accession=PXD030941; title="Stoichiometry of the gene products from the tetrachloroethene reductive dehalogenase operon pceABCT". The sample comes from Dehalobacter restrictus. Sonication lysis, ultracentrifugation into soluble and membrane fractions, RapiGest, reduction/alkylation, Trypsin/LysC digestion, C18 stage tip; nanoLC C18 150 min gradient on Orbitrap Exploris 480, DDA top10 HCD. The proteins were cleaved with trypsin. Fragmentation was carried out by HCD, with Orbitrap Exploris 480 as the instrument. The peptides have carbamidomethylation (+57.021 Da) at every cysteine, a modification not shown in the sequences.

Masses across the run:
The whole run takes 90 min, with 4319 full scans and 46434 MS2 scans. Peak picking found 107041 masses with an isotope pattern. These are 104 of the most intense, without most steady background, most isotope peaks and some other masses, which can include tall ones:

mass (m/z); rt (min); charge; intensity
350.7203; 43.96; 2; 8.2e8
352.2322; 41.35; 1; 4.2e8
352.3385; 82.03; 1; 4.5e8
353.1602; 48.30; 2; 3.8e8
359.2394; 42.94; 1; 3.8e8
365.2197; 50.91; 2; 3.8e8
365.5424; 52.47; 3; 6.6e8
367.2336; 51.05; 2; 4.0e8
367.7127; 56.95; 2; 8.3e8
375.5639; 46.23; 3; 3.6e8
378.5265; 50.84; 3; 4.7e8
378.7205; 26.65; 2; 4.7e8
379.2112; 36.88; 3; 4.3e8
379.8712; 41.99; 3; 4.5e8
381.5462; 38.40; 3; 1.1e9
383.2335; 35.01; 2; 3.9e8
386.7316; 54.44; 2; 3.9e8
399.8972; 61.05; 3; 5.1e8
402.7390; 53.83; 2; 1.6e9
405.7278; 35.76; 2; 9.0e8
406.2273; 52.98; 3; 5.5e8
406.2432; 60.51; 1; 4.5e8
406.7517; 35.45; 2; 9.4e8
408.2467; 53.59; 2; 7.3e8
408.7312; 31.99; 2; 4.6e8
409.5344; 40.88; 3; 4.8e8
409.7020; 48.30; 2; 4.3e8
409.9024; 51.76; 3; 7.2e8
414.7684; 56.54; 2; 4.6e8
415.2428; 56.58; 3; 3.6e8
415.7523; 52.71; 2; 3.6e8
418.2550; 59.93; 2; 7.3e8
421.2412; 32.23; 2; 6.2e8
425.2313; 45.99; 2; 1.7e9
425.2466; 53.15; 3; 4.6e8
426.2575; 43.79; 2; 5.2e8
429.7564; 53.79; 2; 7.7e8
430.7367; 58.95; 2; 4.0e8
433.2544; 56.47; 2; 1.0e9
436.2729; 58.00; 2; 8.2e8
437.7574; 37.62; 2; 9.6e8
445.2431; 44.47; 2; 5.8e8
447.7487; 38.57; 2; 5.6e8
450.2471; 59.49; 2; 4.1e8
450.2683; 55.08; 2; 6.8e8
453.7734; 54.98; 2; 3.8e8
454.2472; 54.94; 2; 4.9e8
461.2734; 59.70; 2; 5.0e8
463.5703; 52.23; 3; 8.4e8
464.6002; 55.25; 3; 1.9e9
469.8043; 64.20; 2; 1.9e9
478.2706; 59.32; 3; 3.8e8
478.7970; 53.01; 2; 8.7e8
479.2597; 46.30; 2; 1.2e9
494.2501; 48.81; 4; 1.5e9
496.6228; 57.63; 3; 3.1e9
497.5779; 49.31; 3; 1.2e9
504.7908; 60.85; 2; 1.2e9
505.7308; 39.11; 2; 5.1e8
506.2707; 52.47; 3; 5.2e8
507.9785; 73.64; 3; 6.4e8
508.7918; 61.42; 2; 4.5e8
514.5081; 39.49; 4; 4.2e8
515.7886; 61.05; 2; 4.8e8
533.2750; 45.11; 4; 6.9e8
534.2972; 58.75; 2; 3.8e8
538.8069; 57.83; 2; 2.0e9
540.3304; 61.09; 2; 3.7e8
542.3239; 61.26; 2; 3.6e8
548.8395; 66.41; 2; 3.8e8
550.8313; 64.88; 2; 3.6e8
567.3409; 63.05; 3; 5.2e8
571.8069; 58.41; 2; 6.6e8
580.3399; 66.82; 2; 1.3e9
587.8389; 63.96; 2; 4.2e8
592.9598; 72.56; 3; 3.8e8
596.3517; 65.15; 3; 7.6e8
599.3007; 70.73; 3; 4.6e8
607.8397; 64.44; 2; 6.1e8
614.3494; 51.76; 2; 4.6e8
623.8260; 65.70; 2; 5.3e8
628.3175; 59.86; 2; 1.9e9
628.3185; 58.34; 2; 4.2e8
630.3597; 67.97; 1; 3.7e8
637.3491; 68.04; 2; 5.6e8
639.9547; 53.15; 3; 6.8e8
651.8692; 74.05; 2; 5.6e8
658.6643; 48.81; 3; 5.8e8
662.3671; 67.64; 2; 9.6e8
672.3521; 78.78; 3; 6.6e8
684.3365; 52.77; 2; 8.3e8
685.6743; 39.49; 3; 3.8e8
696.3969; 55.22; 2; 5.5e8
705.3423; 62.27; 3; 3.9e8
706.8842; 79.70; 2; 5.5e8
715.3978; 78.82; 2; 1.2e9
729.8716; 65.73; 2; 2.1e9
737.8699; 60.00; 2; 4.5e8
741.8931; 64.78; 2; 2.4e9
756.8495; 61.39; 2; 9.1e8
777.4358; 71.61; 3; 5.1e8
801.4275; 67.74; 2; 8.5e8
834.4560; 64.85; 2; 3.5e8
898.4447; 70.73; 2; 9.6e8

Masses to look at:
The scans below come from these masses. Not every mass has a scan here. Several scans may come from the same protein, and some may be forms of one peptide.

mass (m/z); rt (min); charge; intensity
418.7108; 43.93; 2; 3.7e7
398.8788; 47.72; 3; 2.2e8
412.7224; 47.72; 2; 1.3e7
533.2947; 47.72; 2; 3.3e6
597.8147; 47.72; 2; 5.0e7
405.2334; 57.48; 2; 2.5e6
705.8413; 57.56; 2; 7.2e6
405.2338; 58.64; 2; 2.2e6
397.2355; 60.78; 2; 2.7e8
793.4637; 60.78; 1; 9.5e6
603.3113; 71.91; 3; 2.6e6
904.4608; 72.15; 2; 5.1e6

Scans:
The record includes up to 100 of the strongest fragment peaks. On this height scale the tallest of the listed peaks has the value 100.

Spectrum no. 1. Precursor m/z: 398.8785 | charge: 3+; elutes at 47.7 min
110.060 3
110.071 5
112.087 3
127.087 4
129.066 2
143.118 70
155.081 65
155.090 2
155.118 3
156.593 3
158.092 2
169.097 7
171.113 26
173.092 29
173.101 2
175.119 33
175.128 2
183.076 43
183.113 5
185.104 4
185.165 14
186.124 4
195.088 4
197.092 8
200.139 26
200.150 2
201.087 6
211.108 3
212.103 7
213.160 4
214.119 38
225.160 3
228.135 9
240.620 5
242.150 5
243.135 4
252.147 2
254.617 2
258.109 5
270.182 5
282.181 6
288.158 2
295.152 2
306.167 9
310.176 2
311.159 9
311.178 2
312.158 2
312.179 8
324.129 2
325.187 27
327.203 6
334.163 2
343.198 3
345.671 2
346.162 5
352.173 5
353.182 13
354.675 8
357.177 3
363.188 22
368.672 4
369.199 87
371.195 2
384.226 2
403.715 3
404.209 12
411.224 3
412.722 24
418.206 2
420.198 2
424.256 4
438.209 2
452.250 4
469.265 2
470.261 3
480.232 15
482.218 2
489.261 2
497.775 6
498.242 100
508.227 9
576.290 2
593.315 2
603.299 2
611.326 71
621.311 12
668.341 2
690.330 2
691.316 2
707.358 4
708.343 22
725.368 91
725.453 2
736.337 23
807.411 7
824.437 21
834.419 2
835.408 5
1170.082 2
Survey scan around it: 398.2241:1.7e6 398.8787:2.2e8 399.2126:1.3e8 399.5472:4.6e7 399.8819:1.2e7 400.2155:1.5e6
Peak assignments: y1 at 175.119 | y2 at 312.179 | y2++ at 156.593 | y3 at 369.199 | y3++ at 185.104 | y4 at 498.242 | y5 at 611.326 | y5++ at 306.167 | y6 at 725.368 | y6++ at 363.188 | y7 at 824.437 | y7++ at 412.722 | y8++ at 469.265 | y9++ at 497.775 | b2 at 201.087 | b3 at 258.109 | b4 at 371.195 | b5 at 470.261 | y1-NH3 at 158.092 | y2-NH3 at 295.152 | y3-NH3 at 352.173 | y4-H2O at 480.232 | y4-H2O++ at 240.620 | y5-H2O at 593.315 | y6-H2O at 707.358 | y6-NH3 at 708.343 | y6-NH3++ at 354.675 | y7-NH3 at 807.411 | y7-H2O++ at 403.715 | y7-NH3++ at 404.209 | y9-NH3++ at 489.261 | b2-H2O at 183.076 | b4-H2O at 353.182 | b5-H2O at 452.250 | a2 at 173.092 | a4 at 343.198 | int. AG at 129.066 | int. GL-CO at 143.118 | int. GL at 171.113 | int. LV-CO at 185.165 | int. VN-CO at 186.124 | int. GH at 195.088 | int. NL-CO at 200.139 | int. LV at 213.160 | int. VN at 214.119 | int. NL at 228.135 | int. AGL at 242.150 | int. LE at 243.135 | int. GLV at 270.182 | int. EGH at 324.129 | int. LVN at 327.203 | int. NLE at 357.177 | int. GLVN at 384.226 | imm. H at 110.071 | imm. R-NH3 at 112.087
Best match: EAGLVNLEGHR, probability 0.99
From: Phosphoserine aminotransferase (serC, A0A857DEW4)

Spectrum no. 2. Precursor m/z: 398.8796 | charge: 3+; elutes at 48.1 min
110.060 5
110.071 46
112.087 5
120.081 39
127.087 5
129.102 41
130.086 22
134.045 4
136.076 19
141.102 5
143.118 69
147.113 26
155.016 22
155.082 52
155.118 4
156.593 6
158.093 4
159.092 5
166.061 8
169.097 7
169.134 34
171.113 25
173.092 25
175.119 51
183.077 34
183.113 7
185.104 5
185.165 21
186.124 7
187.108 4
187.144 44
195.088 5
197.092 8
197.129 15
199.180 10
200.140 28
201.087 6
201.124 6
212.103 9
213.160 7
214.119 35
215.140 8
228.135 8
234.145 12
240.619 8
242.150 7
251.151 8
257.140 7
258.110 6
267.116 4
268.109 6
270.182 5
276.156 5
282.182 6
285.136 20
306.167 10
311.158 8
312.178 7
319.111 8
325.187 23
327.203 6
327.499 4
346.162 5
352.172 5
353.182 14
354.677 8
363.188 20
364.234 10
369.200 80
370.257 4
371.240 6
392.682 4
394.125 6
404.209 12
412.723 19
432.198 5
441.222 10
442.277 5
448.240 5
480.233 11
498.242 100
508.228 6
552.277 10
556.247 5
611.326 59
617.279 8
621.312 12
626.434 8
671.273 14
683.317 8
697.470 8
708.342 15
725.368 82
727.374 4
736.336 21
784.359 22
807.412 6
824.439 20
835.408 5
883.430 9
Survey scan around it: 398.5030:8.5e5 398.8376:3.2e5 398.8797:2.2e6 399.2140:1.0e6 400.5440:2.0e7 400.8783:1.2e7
Same precursor as scan 1 and at about the same time. Recurring here: scan 1's y3++, y4, y5, y5++, y6, y6++, y7 and y7++.
Peak assignments: y1 at 175.119 | y2 at 312.178 | y2++ at 156.593 | y3 at 369.200 | y3++ at 185.104 | y4 at 498.242 | y5 at 611.326 | y5++ at 306.167 | y6 at 725.368 | y6++ at 363.188 | y7 at 824.439 | y7++ at 412.723 | b2 at 201.087 | b3 at 258.110 | y1-NH3 at 158.093 | y3-NH3 at 352.172 | y4-H2O at 480.233 | y4-H2O++ at 240.619 | y6-NH3 at 708.342 | y6-NH3++ at 354.677 | y7-NH3 at 807.412 | y7-NH3++ at 404.209 | b2-H2O at 183.077 | b4-H2O at 353.182 | a2 at 173.092 | int. GL-CO at 143.118 | int. GL at 171.113 | int. LV-CO at 185.165 | int. VN-CO at 186.124 | int. GH at 195.088 | int. NL-CO at 200.140 | int. LV at 213.160 | int. VN at 214.119 | int. NL at 228.135 | int. AGL at 242.150 | int. GLV at 270.182 | int. LVN at 327.203 | imm. H at 110.071 | imm. R-NH3 at 112.087
Best match: EAGLVNLEGHR, probability 0.99
From: Phosphoserine aminotransferase (serC, A0A857DEW4)

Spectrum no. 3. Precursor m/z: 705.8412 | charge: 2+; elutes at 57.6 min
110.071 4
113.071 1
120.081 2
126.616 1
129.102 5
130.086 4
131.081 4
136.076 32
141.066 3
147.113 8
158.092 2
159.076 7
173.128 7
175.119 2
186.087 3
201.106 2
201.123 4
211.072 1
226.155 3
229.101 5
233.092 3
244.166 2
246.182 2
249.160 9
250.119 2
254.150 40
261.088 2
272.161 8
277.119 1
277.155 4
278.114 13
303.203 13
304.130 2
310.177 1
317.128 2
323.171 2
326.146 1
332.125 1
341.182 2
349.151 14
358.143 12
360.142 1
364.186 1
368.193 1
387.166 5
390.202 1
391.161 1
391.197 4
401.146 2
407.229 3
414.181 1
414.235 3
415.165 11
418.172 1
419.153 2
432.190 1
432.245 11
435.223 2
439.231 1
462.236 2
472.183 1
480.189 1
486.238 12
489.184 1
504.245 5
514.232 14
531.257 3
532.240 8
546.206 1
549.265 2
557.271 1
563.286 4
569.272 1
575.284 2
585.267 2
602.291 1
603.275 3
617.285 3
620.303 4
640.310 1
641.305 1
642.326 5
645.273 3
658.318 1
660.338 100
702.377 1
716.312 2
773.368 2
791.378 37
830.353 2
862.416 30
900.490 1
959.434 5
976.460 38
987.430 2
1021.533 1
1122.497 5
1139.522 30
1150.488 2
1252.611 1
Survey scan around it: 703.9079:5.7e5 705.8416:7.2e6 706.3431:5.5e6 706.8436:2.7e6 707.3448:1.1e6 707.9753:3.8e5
Peak assignments: y1 at 147.113 | y2 at 246.182 | y3 at 303.203 | y4 at 432.245 | y5 at 563.286 | y6 at 660.338 | y7 at 791.378 | y8 at 862.416 | y9 at 976.460 | y10 at 1139.522 | y11 at 1252.611 | b2 at 159.076 | b3 at 272.161 | b4 at 435.223 | b5 at 549.265 | b6 at 620.303 | y1-H2O at 129.102 | y1-NH3 at 130.086 | y4-H2O at 414.235 | y6-H2O at 642.326 | y7-H2O at 773.368 | y9-NH3 at 959.434 | y10-NH3 at 1122.497 | b2-H2O at 141.066 | b3-H2O at 254.150 | b5-H2O at 531.257 | b5-NH3 at 532.240 | b6-H2O at 602.291 | b6-NH3 at 603.275 | a2 at 131.081 | a3 at 244.166 | a4 at 407.229 | int. NA-CO at 158.092 | int. SI-CO at 173.128 | int. NA at 186.087 | int. MP-CO at 201.106 | int. SI at 201.123 | int. MP at 229.101 | int. IY-CO at 249.160 | int. YN-CO at 250.119 | int. IY at 277.155 | int. YN at 278.114 | int. NAM at 317.128 | int. YNA at 349.151 | int. PME at 358.143 | int. MPM at 360.142 | int. SIY at 364.186 | int. IYN at 391.197 | int. NAMP at 414.181 | int. PMEG at 415.165 | int. IYNA at 462.236 | int. YNAM at 480.189 | int. MPME at 489.184 | int. PMEGV at 514.232 | imm. Y at 136.076
Best match: ASIYNAMPMEGVK, probability 0.99
From: Phosphoserine aminotransferase (serC, A0A857DEW4)

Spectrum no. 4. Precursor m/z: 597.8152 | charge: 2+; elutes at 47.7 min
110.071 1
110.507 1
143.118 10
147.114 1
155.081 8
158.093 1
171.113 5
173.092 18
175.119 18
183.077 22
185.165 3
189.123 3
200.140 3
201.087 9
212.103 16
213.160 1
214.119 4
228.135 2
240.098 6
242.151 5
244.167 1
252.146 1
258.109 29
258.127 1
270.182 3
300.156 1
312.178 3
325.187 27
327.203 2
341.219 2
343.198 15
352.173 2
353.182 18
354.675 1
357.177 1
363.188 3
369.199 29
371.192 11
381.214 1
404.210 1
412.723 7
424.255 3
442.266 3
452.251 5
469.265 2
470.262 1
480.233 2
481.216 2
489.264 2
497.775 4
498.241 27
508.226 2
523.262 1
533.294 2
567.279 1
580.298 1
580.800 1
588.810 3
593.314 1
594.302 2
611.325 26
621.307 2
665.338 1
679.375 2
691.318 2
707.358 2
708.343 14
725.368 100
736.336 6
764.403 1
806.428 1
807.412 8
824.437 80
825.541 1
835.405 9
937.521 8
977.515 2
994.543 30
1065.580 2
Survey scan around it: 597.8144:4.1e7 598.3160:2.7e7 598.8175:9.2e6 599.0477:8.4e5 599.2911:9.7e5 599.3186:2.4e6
Same neutral mass as scan 2, at another charge and at about the same time. Recurring here: that scan's y2, y3, y4, y5, y6, y6++, y7 and y7++.
Peak assignments: y1 at 175.119 | y2 at 312.178 | y3 at 369.199 | y4 at 498.241 | y5 at 611.325 | y6 at 725.368 | y6++ at 363.188 | y7 at 824.437 | y7++ at 412.723 | y8 at 937.521 | y8++ at 469.265 | y9 at 994.543 | y9++ at 497.775 | y10 at 1065.580 | y10++ at 533.294 | b2 at 201.087 | b3 at 258.109 | b4 at 371.192 | b5 at 470.262 | y1-NH3 at 158.093 | y3-NH3 at 352.173 | y4-H2O at 480.233 | y4-NH3 at 481.216 | y5-H2O at 593.314 | y5-NH3 at 594.302 | y6-H2O at 707.358 | y6-NH3 at 708.343 | y6-NH3++ at 354.675 | y7-H2O at 806.428 | y7-NH3 at 807.412 | y7-NH3++ at 404.210 | y9-NH3 at 977.515 | y9-NH3++ at 489.264 | b2-H2O at 183.077 | b3-H2O at 240.098 | b4-H2O at 353.182 | b5-H2O at 452.251 | b6-NH3 at 567.279 | b7-H2O at 679.375 | a2 at 173.092 | a4 at 343.198 | a5 at 442.266 | parent-H2O++ at 588.810 | int. GL-CO at 143.118 | int. GL at 171.113 | int. LV-CO at 185.165 | int. NL-CO at 200.140 | int. LV at 213.160 | int. VN at 214.119 | int. NL at 228.135 | int. AGL at 242.151 | int. GLV at 270.182 | int. LEG at 300.156 | int. LVN at 327.203 | int. AGLV at 341.219 | int. NLE at 357.177 | imm. H at 110.071
Best match: EAGLVNLEGHR, probability 0.99
From: Phosphoserine aminotransferase (serC, A0A857DEW4)

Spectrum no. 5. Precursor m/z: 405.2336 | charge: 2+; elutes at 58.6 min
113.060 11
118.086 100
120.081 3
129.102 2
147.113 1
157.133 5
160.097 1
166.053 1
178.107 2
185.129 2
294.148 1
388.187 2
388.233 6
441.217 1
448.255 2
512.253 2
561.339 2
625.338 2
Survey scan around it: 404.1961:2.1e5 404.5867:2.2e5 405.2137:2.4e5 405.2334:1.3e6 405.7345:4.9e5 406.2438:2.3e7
Peak assignments: y1 at 147.113 | y2 at 294.148 | y3 at 441.217 | y4 at 512.253 | y5 at 625.338 | b2 at 185.129 | y1-H2O at 129.102 | y4-CH4SO at 448.255 | y5-CH4SO at 561.339 | a2 at 157.133 | imm. F at 120.081
Best match: ALIAFM(ox)K, probability 0.90
From: Phosphoserine aminotransferase (serC, A0A857DEW4)

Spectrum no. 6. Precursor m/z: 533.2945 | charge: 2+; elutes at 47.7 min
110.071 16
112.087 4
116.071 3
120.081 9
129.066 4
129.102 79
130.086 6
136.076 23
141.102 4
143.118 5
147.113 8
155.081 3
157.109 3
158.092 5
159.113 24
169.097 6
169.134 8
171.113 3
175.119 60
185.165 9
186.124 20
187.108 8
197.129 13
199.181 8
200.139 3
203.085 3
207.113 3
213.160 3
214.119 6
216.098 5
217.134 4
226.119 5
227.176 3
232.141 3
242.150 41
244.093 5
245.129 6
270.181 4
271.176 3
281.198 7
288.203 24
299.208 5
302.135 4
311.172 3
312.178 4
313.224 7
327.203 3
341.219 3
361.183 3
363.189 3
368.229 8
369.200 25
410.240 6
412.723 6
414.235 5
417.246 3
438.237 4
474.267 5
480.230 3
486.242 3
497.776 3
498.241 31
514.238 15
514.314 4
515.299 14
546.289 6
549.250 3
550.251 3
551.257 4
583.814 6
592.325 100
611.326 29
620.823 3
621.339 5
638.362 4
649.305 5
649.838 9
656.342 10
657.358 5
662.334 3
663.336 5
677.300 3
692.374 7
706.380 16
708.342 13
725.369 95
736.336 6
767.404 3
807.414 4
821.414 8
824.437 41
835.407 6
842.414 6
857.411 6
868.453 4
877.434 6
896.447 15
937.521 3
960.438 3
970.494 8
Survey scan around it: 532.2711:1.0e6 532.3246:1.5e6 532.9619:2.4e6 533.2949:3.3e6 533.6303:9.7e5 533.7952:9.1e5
Against scan 1, this peptide measures about 129.04 Da lighter. Shared peaks include scan 1's y3, y4, y5, y6, y6++, y7, y7++ and y9++. Shifted by that mass: scan 1's b3 to 129.066 (b2 here), b4 to 242.150 (b3 here), b5 to 341.219 (b4 here).
Peak assignments: y1 at 175.119 | y2 at 312.178 | y3 at 369.200 | y4 at 498.241 | y5 at 611.326 | y6 at 725.369 | y6++ at 363.189 | y7 at 824.437 | y7++ at 412.723 | y8 at 937.521 | y9++ at 497.776 | b2 at 129.066 | b3 at 242.150 | b4 at 341.219 | y1-H2O at 157.109 | y1-NH3 at 158.092 | y4-H2O at 480.230 | y6-NH3 at 708.342 | y7-NH3 at 807.414 | b5-NH3 at 438.237 | a4 at 313.224 | int. GLV at 270.181 | int. LVN at 327.203 | imm. H at 110.071 | imm. R-NH3 at 112.087
Best match: AGLVNLEGHR, probability 0.99
From: Phosphoserine aminotransferase (serC, A0A857DEW4)

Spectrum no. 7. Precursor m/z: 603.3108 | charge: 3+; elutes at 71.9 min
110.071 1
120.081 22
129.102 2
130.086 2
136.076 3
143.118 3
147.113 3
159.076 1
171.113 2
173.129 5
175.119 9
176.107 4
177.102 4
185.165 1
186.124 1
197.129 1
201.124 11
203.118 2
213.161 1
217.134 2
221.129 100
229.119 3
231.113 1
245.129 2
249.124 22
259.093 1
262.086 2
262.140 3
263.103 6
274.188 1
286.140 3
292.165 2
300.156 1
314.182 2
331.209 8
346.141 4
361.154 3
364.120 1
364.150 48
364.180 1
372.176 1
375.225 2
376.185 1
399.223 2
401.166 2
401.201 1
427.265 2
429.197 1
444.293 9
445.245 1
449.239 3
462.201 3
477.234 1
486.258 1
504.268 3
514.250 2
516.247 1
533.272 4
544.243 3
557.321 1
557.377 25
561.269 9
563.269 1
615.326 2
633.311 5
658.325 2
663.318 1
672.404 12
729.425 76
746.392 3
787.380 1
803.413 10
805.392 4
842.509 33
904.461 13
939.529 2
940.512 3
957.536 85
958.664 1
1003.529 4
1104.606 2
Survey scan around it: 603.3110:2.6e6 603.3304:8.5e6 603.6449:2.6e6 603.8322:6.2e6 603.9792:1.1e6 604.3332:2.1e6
Peak assignments: y1 at 147.113 | y2 at 262.140 | y3 at 375.225 | y4 at 504.268 | y5 at 633.311 | y6 at 746.392 | y7 at 803.413 | y9 at 1003.529 | b2 at 201.124 | b4 at 462.201 | b5 at 561.269 | b6 at 658.325 | b7 at 805.392 | b8 at 904.461 | y1-H2O at 129.102 | y1-NH3 at 130.086 | y4-H2O at 486.258 | y11-H2O++ at 615.326 | b5-NH3 at 544.243 | b7-H2O at 787.380 | a2 at 173.129 | a5 at 533.272 | imm. F at 120.081
Best match: SLM(ox)NVPFVTGLEELDK, probability 0.99
From: Phosphoserine aminotransferase (serC, A0A857DEW4)
Likely co-fragmented peptide: TFDIGDIIGVR [z=2] - y1 at 175.119 | b2 at 249.124 | y2 at 274.188 | y3 at 331.209 | b3 at 364.150 | y4 at 444.293 | b4 at 477.234 | y5 at 557.377 | y6 at 672.404 | y7 at 729.425 | y8 at 842.509 | y9 at 957.536 | y10 at 1104.606

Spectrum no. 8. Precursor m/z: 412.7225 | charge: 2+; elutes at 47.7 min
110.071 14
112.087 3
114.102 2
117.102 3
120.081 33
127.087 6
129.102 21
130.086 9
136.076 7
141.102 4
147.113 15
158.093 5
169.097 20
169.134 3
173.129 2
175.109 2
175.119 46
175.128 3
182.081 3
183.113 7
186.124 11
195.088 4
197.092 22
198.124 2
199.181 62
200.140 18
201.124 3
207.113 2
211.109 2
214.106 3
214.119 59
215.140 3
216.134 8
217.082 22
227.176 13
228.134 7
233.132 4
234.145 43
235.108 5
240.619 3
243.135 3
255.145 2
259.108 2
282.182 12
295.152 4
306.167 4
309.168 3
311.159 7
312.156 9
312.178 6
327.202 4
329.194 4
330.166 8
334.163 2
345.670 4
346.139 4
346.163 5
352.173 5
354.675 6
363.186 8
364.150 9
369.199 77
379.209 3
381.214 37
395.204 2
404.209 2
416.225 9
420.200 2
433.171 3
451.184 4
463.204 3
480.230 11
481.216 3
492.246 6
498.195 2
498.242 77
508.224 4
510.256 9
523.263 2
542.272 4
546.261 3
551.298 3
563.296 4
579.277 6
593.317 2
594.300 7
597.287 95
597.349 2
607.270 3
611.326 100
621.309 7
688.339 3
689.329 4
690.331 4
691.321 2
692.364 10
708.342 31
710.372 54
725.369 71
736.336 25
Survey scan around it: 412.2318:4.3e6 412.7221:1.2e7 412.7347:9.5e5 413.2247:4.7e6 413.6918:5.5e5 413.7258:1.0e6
Relative to scan 6, the neutral mass is about 241.14 Da lighter. Recurring here: scan 6's y1, y2, y3, y4, y5, y6 and y6++.
Peak assignments: y1 at 175.119 | y2 at 312.178 | y3 at 369.199 | y4 at 498.242 | y5 at 611.326 | y5++ at 306.167 | y6 at 725.369 | y6++ at 363.186 | b2 at 214.119 | b3 at 327.202 | y1-NH3 at 158.093 | y2-NH3 at 295.152 | y3-NH3 at 352.173 | y4-H2O at 480.230 | y4-NH3 at 481.216 | y4-H2O++ at 240.619 | y5-H2O at 593.317 | y5-NH3 at 594.300 | y6-NH3 at 708.342 | y6-NH3++ at 354.675 | b2-NH3 at 197.092 | a2 at 186.124 | parent-NH3++ at 404.209 | int. GH at 195.088 | int. NL-CO at 200.140 | int. LE-CO at 215.140 | int. NL at 228.134 | int. LE at 243.135 | imm. H at 110.071 | imm. R-NH3 at 112.087
Best match: VNLEGHR, probability 0.99
From: Phosphoserine aminotransferase (serC, A0A857DEW4)

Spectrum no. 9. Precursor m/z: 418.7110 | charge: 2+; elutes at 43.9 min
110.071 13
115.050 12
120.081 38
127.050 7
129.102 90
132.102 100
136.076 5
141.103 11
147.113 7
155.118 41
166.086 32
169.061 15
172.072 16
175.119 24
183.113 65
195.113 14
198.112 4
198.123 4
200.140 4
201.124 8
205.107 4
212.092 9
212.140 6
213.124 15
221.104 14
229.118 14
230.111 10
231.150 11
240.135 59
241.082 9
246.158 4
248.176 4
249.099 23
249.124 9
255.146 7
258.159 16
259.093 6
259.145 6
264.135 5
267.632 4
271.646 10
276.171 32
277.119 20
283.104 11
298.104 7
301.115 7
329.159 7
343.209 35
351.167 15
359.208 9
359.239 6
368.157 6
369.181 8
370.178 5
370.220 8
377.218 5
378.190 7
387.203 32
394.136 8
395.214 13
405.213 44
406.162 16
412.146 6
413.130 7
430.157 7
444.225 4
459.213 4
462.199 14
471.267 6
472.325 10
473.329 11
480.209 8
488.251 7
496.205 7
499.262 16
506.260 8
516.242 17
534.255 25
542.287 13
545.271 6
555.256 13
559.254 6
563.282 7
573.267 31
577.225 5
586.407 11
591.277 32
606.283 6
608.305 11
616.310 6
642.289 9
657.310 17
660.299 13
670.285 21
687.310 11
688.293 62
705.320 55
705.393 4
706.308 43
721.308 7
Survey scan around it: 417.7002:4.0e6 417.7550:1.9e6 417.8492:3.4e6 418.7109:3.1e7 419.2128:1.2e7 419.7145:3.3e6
Peak assignments: y1 at 132.102 | b2 at 276.171 | b3 at 405.213 | b4 at 534.255 | b4++ at 267.632 | b5 at 591.277 | b6 at 705.320 | y2-NH3 at 229.118 | b2-H2O at 258.159 | b2-NH3 at 259.145 | b3-H2O at 387.203 | b4-H2O at 516.242 | b5-H2O at 573.267 | b6-H2O at 687.310 | b6-NH3 at 688.293 | a2 at 248.176 | a3 at 377.218 | a4 at 506.260 | a5 at 563.282 | int. EGN-H2O at 283.104 | int. EGN at 301.115 | int. FEE at 406.162 | int. EEGN at 430.157 | imm. F at 120.081
Best match: KFEEGNI, probability 0.60
From: Phosphoserine aminotransferase (serC, A0A857DEW4), if the peptide is right

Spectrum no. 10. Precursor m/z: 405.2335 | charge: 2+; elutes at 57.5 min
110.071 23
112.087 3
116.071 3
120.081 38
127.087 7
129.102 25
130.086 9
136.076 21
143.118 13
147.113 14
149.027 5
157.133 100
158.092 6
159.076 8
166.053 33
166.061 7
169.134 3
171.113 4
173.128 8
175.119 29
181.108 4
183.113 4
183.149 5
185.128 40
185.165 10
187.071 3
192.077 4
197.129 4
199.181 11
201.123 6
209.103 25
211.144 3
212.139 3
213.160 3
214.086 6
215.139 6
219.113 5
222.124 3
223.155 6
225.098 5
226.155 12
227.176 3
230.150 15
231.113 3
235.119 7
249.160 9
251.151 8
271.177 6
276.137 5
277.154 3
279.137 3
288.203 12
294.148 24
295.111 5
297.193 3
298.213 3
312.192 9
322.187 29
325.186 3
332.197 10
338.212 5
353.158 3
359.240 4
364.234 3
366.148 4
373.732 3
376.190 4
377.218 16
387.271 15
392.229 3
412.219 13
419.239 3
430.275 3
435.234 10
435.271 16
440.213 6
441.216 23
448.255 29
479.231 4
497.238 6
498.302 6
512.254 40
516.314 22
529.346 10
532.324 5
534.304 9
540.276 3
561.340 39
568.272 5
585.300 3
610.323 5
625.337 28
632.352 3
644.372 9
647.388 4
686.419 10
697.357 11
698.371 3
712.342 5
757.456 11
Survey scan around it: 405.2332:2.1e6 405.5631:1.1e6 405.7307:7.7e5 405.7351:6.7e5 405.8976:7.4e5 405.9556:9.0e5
The same precursor as scan 5. The peaks in common include that scan's b2, y1, y2, y3, y4 and y5.
Peak assignments: y1 at 147.113 | y2 at 294.148 | y3 at 441.216 | y4 at 512.254 | y5 at 625.337 | b2 at 185.128 | b3 at 298.213 | b5 at 516.314 | y1-H2O at 129.102 | y1-NH3 at 130.086 | y2-CH4SO at 230.150 | y2-H2O at 276.137 | y3-CH4SO at 377.218 | y4-CH4SO at 448.255 | y5-CH4SO at 561.340 | b5-H2O at 498.302 | a2 at 157.133 | int. IAF at 332.197 | int. AFM(ox) at 366.148 | int. IAFM(ox) at 479.231 | imm. F at 120.081
Best match: ALIAFM(ox)K, probability 0.99
From: Phosphoserine aminotransferase (serC, A0A857DEW4)

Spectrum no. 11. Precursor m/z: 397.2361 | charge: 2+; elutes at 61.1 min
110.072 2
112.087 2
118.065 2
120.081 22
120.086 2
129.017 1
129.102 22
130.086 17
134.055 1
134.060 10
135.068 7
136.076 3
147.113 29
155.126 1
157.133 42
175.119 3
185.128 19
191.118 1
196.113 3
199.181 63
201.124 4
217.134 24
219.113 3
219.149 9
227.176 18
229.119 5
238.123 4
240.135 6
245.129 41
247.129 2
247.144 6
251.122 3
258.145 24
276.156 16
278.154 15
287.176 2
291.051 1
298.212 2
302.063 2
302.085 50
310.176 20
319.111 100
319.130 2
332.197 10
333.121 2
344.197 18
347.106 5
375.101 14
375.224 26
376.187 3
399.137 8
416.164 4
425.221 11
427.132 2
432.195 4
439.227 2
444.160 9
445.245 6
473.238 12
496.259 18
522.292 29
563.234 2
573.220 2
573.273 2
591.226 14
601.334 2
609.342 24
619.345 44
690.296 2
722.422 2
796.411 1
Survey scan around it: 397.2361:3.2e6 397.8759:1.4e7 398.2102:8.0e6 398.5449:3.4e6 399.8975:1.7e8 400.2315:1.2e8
Relative to scan 10, this peptide measures about 15.99 Da lighter. Recurring here: scan 10's b2, b3 and y1. Moved by the same mass: that scan's y2 to 278.154, y3 to 425.221, y4 to 496.259, y5 to 609.342.
Peak assignments: y1 at 147.113 | y2 at 278.154 | y3 at 425.221 | y4 at 496.259 | y5 at 609.342 | y6 at 722.422 | b2 at 185.128 | b3 at 298.212 | y1-H2O at 129.102 | y1-NH3 at 130.086 | a2 at 157.133 | int. IAF at 332.197 | imm. F at 120.081
Best match: ALIAFMK, probability 0.99
From: Phosphoserine aminotransferase (serC, A0A857DEW4)

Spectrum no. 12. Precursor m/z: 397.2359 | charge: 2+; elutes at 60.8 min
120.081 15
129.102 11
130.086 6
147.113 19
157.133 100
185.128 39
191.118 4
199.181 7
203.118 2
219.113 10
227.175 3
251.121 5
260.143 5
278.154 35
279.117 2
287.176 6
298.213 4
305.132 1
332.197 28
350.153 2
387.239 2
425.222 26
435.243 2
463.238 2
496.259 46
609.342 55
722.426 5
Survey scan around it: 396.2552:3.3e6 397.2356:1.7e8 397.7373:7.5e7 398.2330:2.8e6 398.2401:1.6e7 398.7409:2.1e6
Same precursor as scan 11 and at about the same time. Shared peaks include that scan's b2, b3, y1, y2, y3, y4, y5 and y6.
Peak assignments: y1 at 147.113 | y2 at 278.154 | y3 at 425.222 | y4 at 496.259 | y5 at 609.342 | y6 at 722.426 | b2 at 185.128 | b3 at 298.213 | y1-H2O at 129.102 | y1-NH3 at 130.086 | y2-H2O at 260.143 | a2 at 157.133 | int. AF-CO at 191.118 | int. LI-CO at 199.181 | int. AF at 219.113 | int. LI at 227.175 | int. FM-CO at 251.121 | int. FM at 279.117 | int. IAF at 332.197 | int. AFM at 350.153 | int. IAFM at 463.238 | imm. F at 120.081
Best match: ALIAFMK, probability 0.99
From: Phosphoserine aminotransferase (serC, A0A857DEW4)

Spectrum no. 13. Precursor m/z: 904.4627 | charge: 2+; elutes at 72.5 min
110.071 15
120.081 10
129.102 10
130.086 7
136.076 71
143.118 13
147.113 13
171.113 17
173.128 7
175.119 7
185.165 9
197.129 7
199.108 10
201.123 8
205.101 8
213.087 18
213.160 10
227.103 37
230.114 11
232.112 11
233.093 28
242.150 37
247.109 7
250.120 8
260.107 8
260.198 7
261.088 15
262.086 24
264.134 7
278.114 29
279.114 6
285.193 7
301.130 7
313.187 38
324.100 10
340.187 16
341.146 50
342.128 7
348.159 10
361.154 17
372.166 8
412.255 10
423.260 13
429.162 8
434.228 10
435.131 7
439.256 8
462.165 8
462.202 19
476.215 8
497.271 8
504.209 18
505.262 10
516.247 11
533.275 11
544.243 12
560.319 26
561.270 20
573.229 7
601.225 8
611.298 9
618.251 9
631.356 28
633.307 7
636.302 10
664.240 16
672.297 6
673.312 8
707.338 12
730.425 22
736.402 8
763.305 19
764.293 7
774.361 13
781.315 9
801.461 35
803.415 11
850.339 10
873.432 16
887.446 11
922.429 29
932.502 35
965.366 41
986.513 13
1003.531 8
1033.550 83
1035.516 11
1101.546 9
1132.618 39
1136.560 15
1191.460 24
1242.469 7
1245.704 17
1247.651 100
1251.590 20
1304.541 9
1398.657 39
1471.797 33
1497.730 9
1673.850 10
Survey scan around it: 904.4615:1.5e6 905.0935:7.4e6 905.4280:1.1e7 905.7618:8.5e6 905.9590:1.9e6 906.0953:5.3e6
Same neutral mass as scan 7, at another charge. Recurring here: that scan's b2, b4, b5, y1, y5, y7 and y9.
Peak assignments: y1 at 147.113 | y5 at 633.307 | y7 at 803.415 | y9 at 1003.531 | y11 at 1247.651 | b2 at 201.123 | b3 at 348.159 | b4 at 462.202 | b5 at 561.270 | y1-H2O at 129.102 | y1-NH3 at 130.086 | y9-NH3 at 986.513 | b5-CH4SO at 497.271 | b5-NH3 at 544.243 | a2 at 173.128 | a5 at 533.275 | imm. F at 120.081
Best match: SLM(ox)NVPFVTGLEELDK, probability 0.99
From: Phosphoserine aminotransferase (serC, A0A857DEW4)
Likely co-fragmented peptide: YNPDQYCVSDPELVTMAVAHYLK [z=3] - y2 at 260.198 | b2 at 278.114 | y3 at 423.260 | y4 at 560.319 | b5 at 618.251 | y5 at 631.356 | y6 at 730.425 | b6 at 781.315 | y7 at 801.461 | y8 at 932.502 | y9 at 1033.550 | y10 at 1132.618 | b10 at 1242.469 | y11 at 1245.704 | y13 at 1471.797 | y15 at 1673.850

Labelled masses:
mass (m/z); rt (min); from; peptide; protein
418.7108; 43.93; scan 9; KFEEGNI (uncertain); serC, if the peptide is right
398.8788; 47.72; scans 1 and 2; EAGLVNLEGHR; serC
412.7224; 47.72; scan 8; VNLEGHR; serC
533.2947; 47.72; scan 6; AGLVNLEGHR; serC
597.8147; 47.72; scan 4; EAGLVNLEGHR; serC
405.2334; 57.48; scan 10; ALIAFM(ox)K; serC
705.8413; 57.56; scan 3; ASIYNAMPMEGVK; serC
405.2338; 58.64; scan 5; ALIAFM(ox)K; serC
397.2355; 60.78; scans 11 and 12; ALIAFMK; serC
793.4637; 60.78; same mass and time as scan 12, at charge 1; ALIAFMK; serC
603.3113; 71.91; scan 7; SLM(ox)NVPFVTGLEELDK; serC
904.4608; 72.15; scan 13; SLM(ox)NVPFVTGLEELDK; serC

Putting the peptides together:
- Scans 1, 2, 3, 4, 5, 6, 7, 8, 10, 11, 12 and 13: 6 peptides of Phosphoserine aminotransferase (serC, A0A857DEW4). These scans cover residues 294-309, 317-327 and 334-353 of its 360 residues. Scan 9 may belong here too.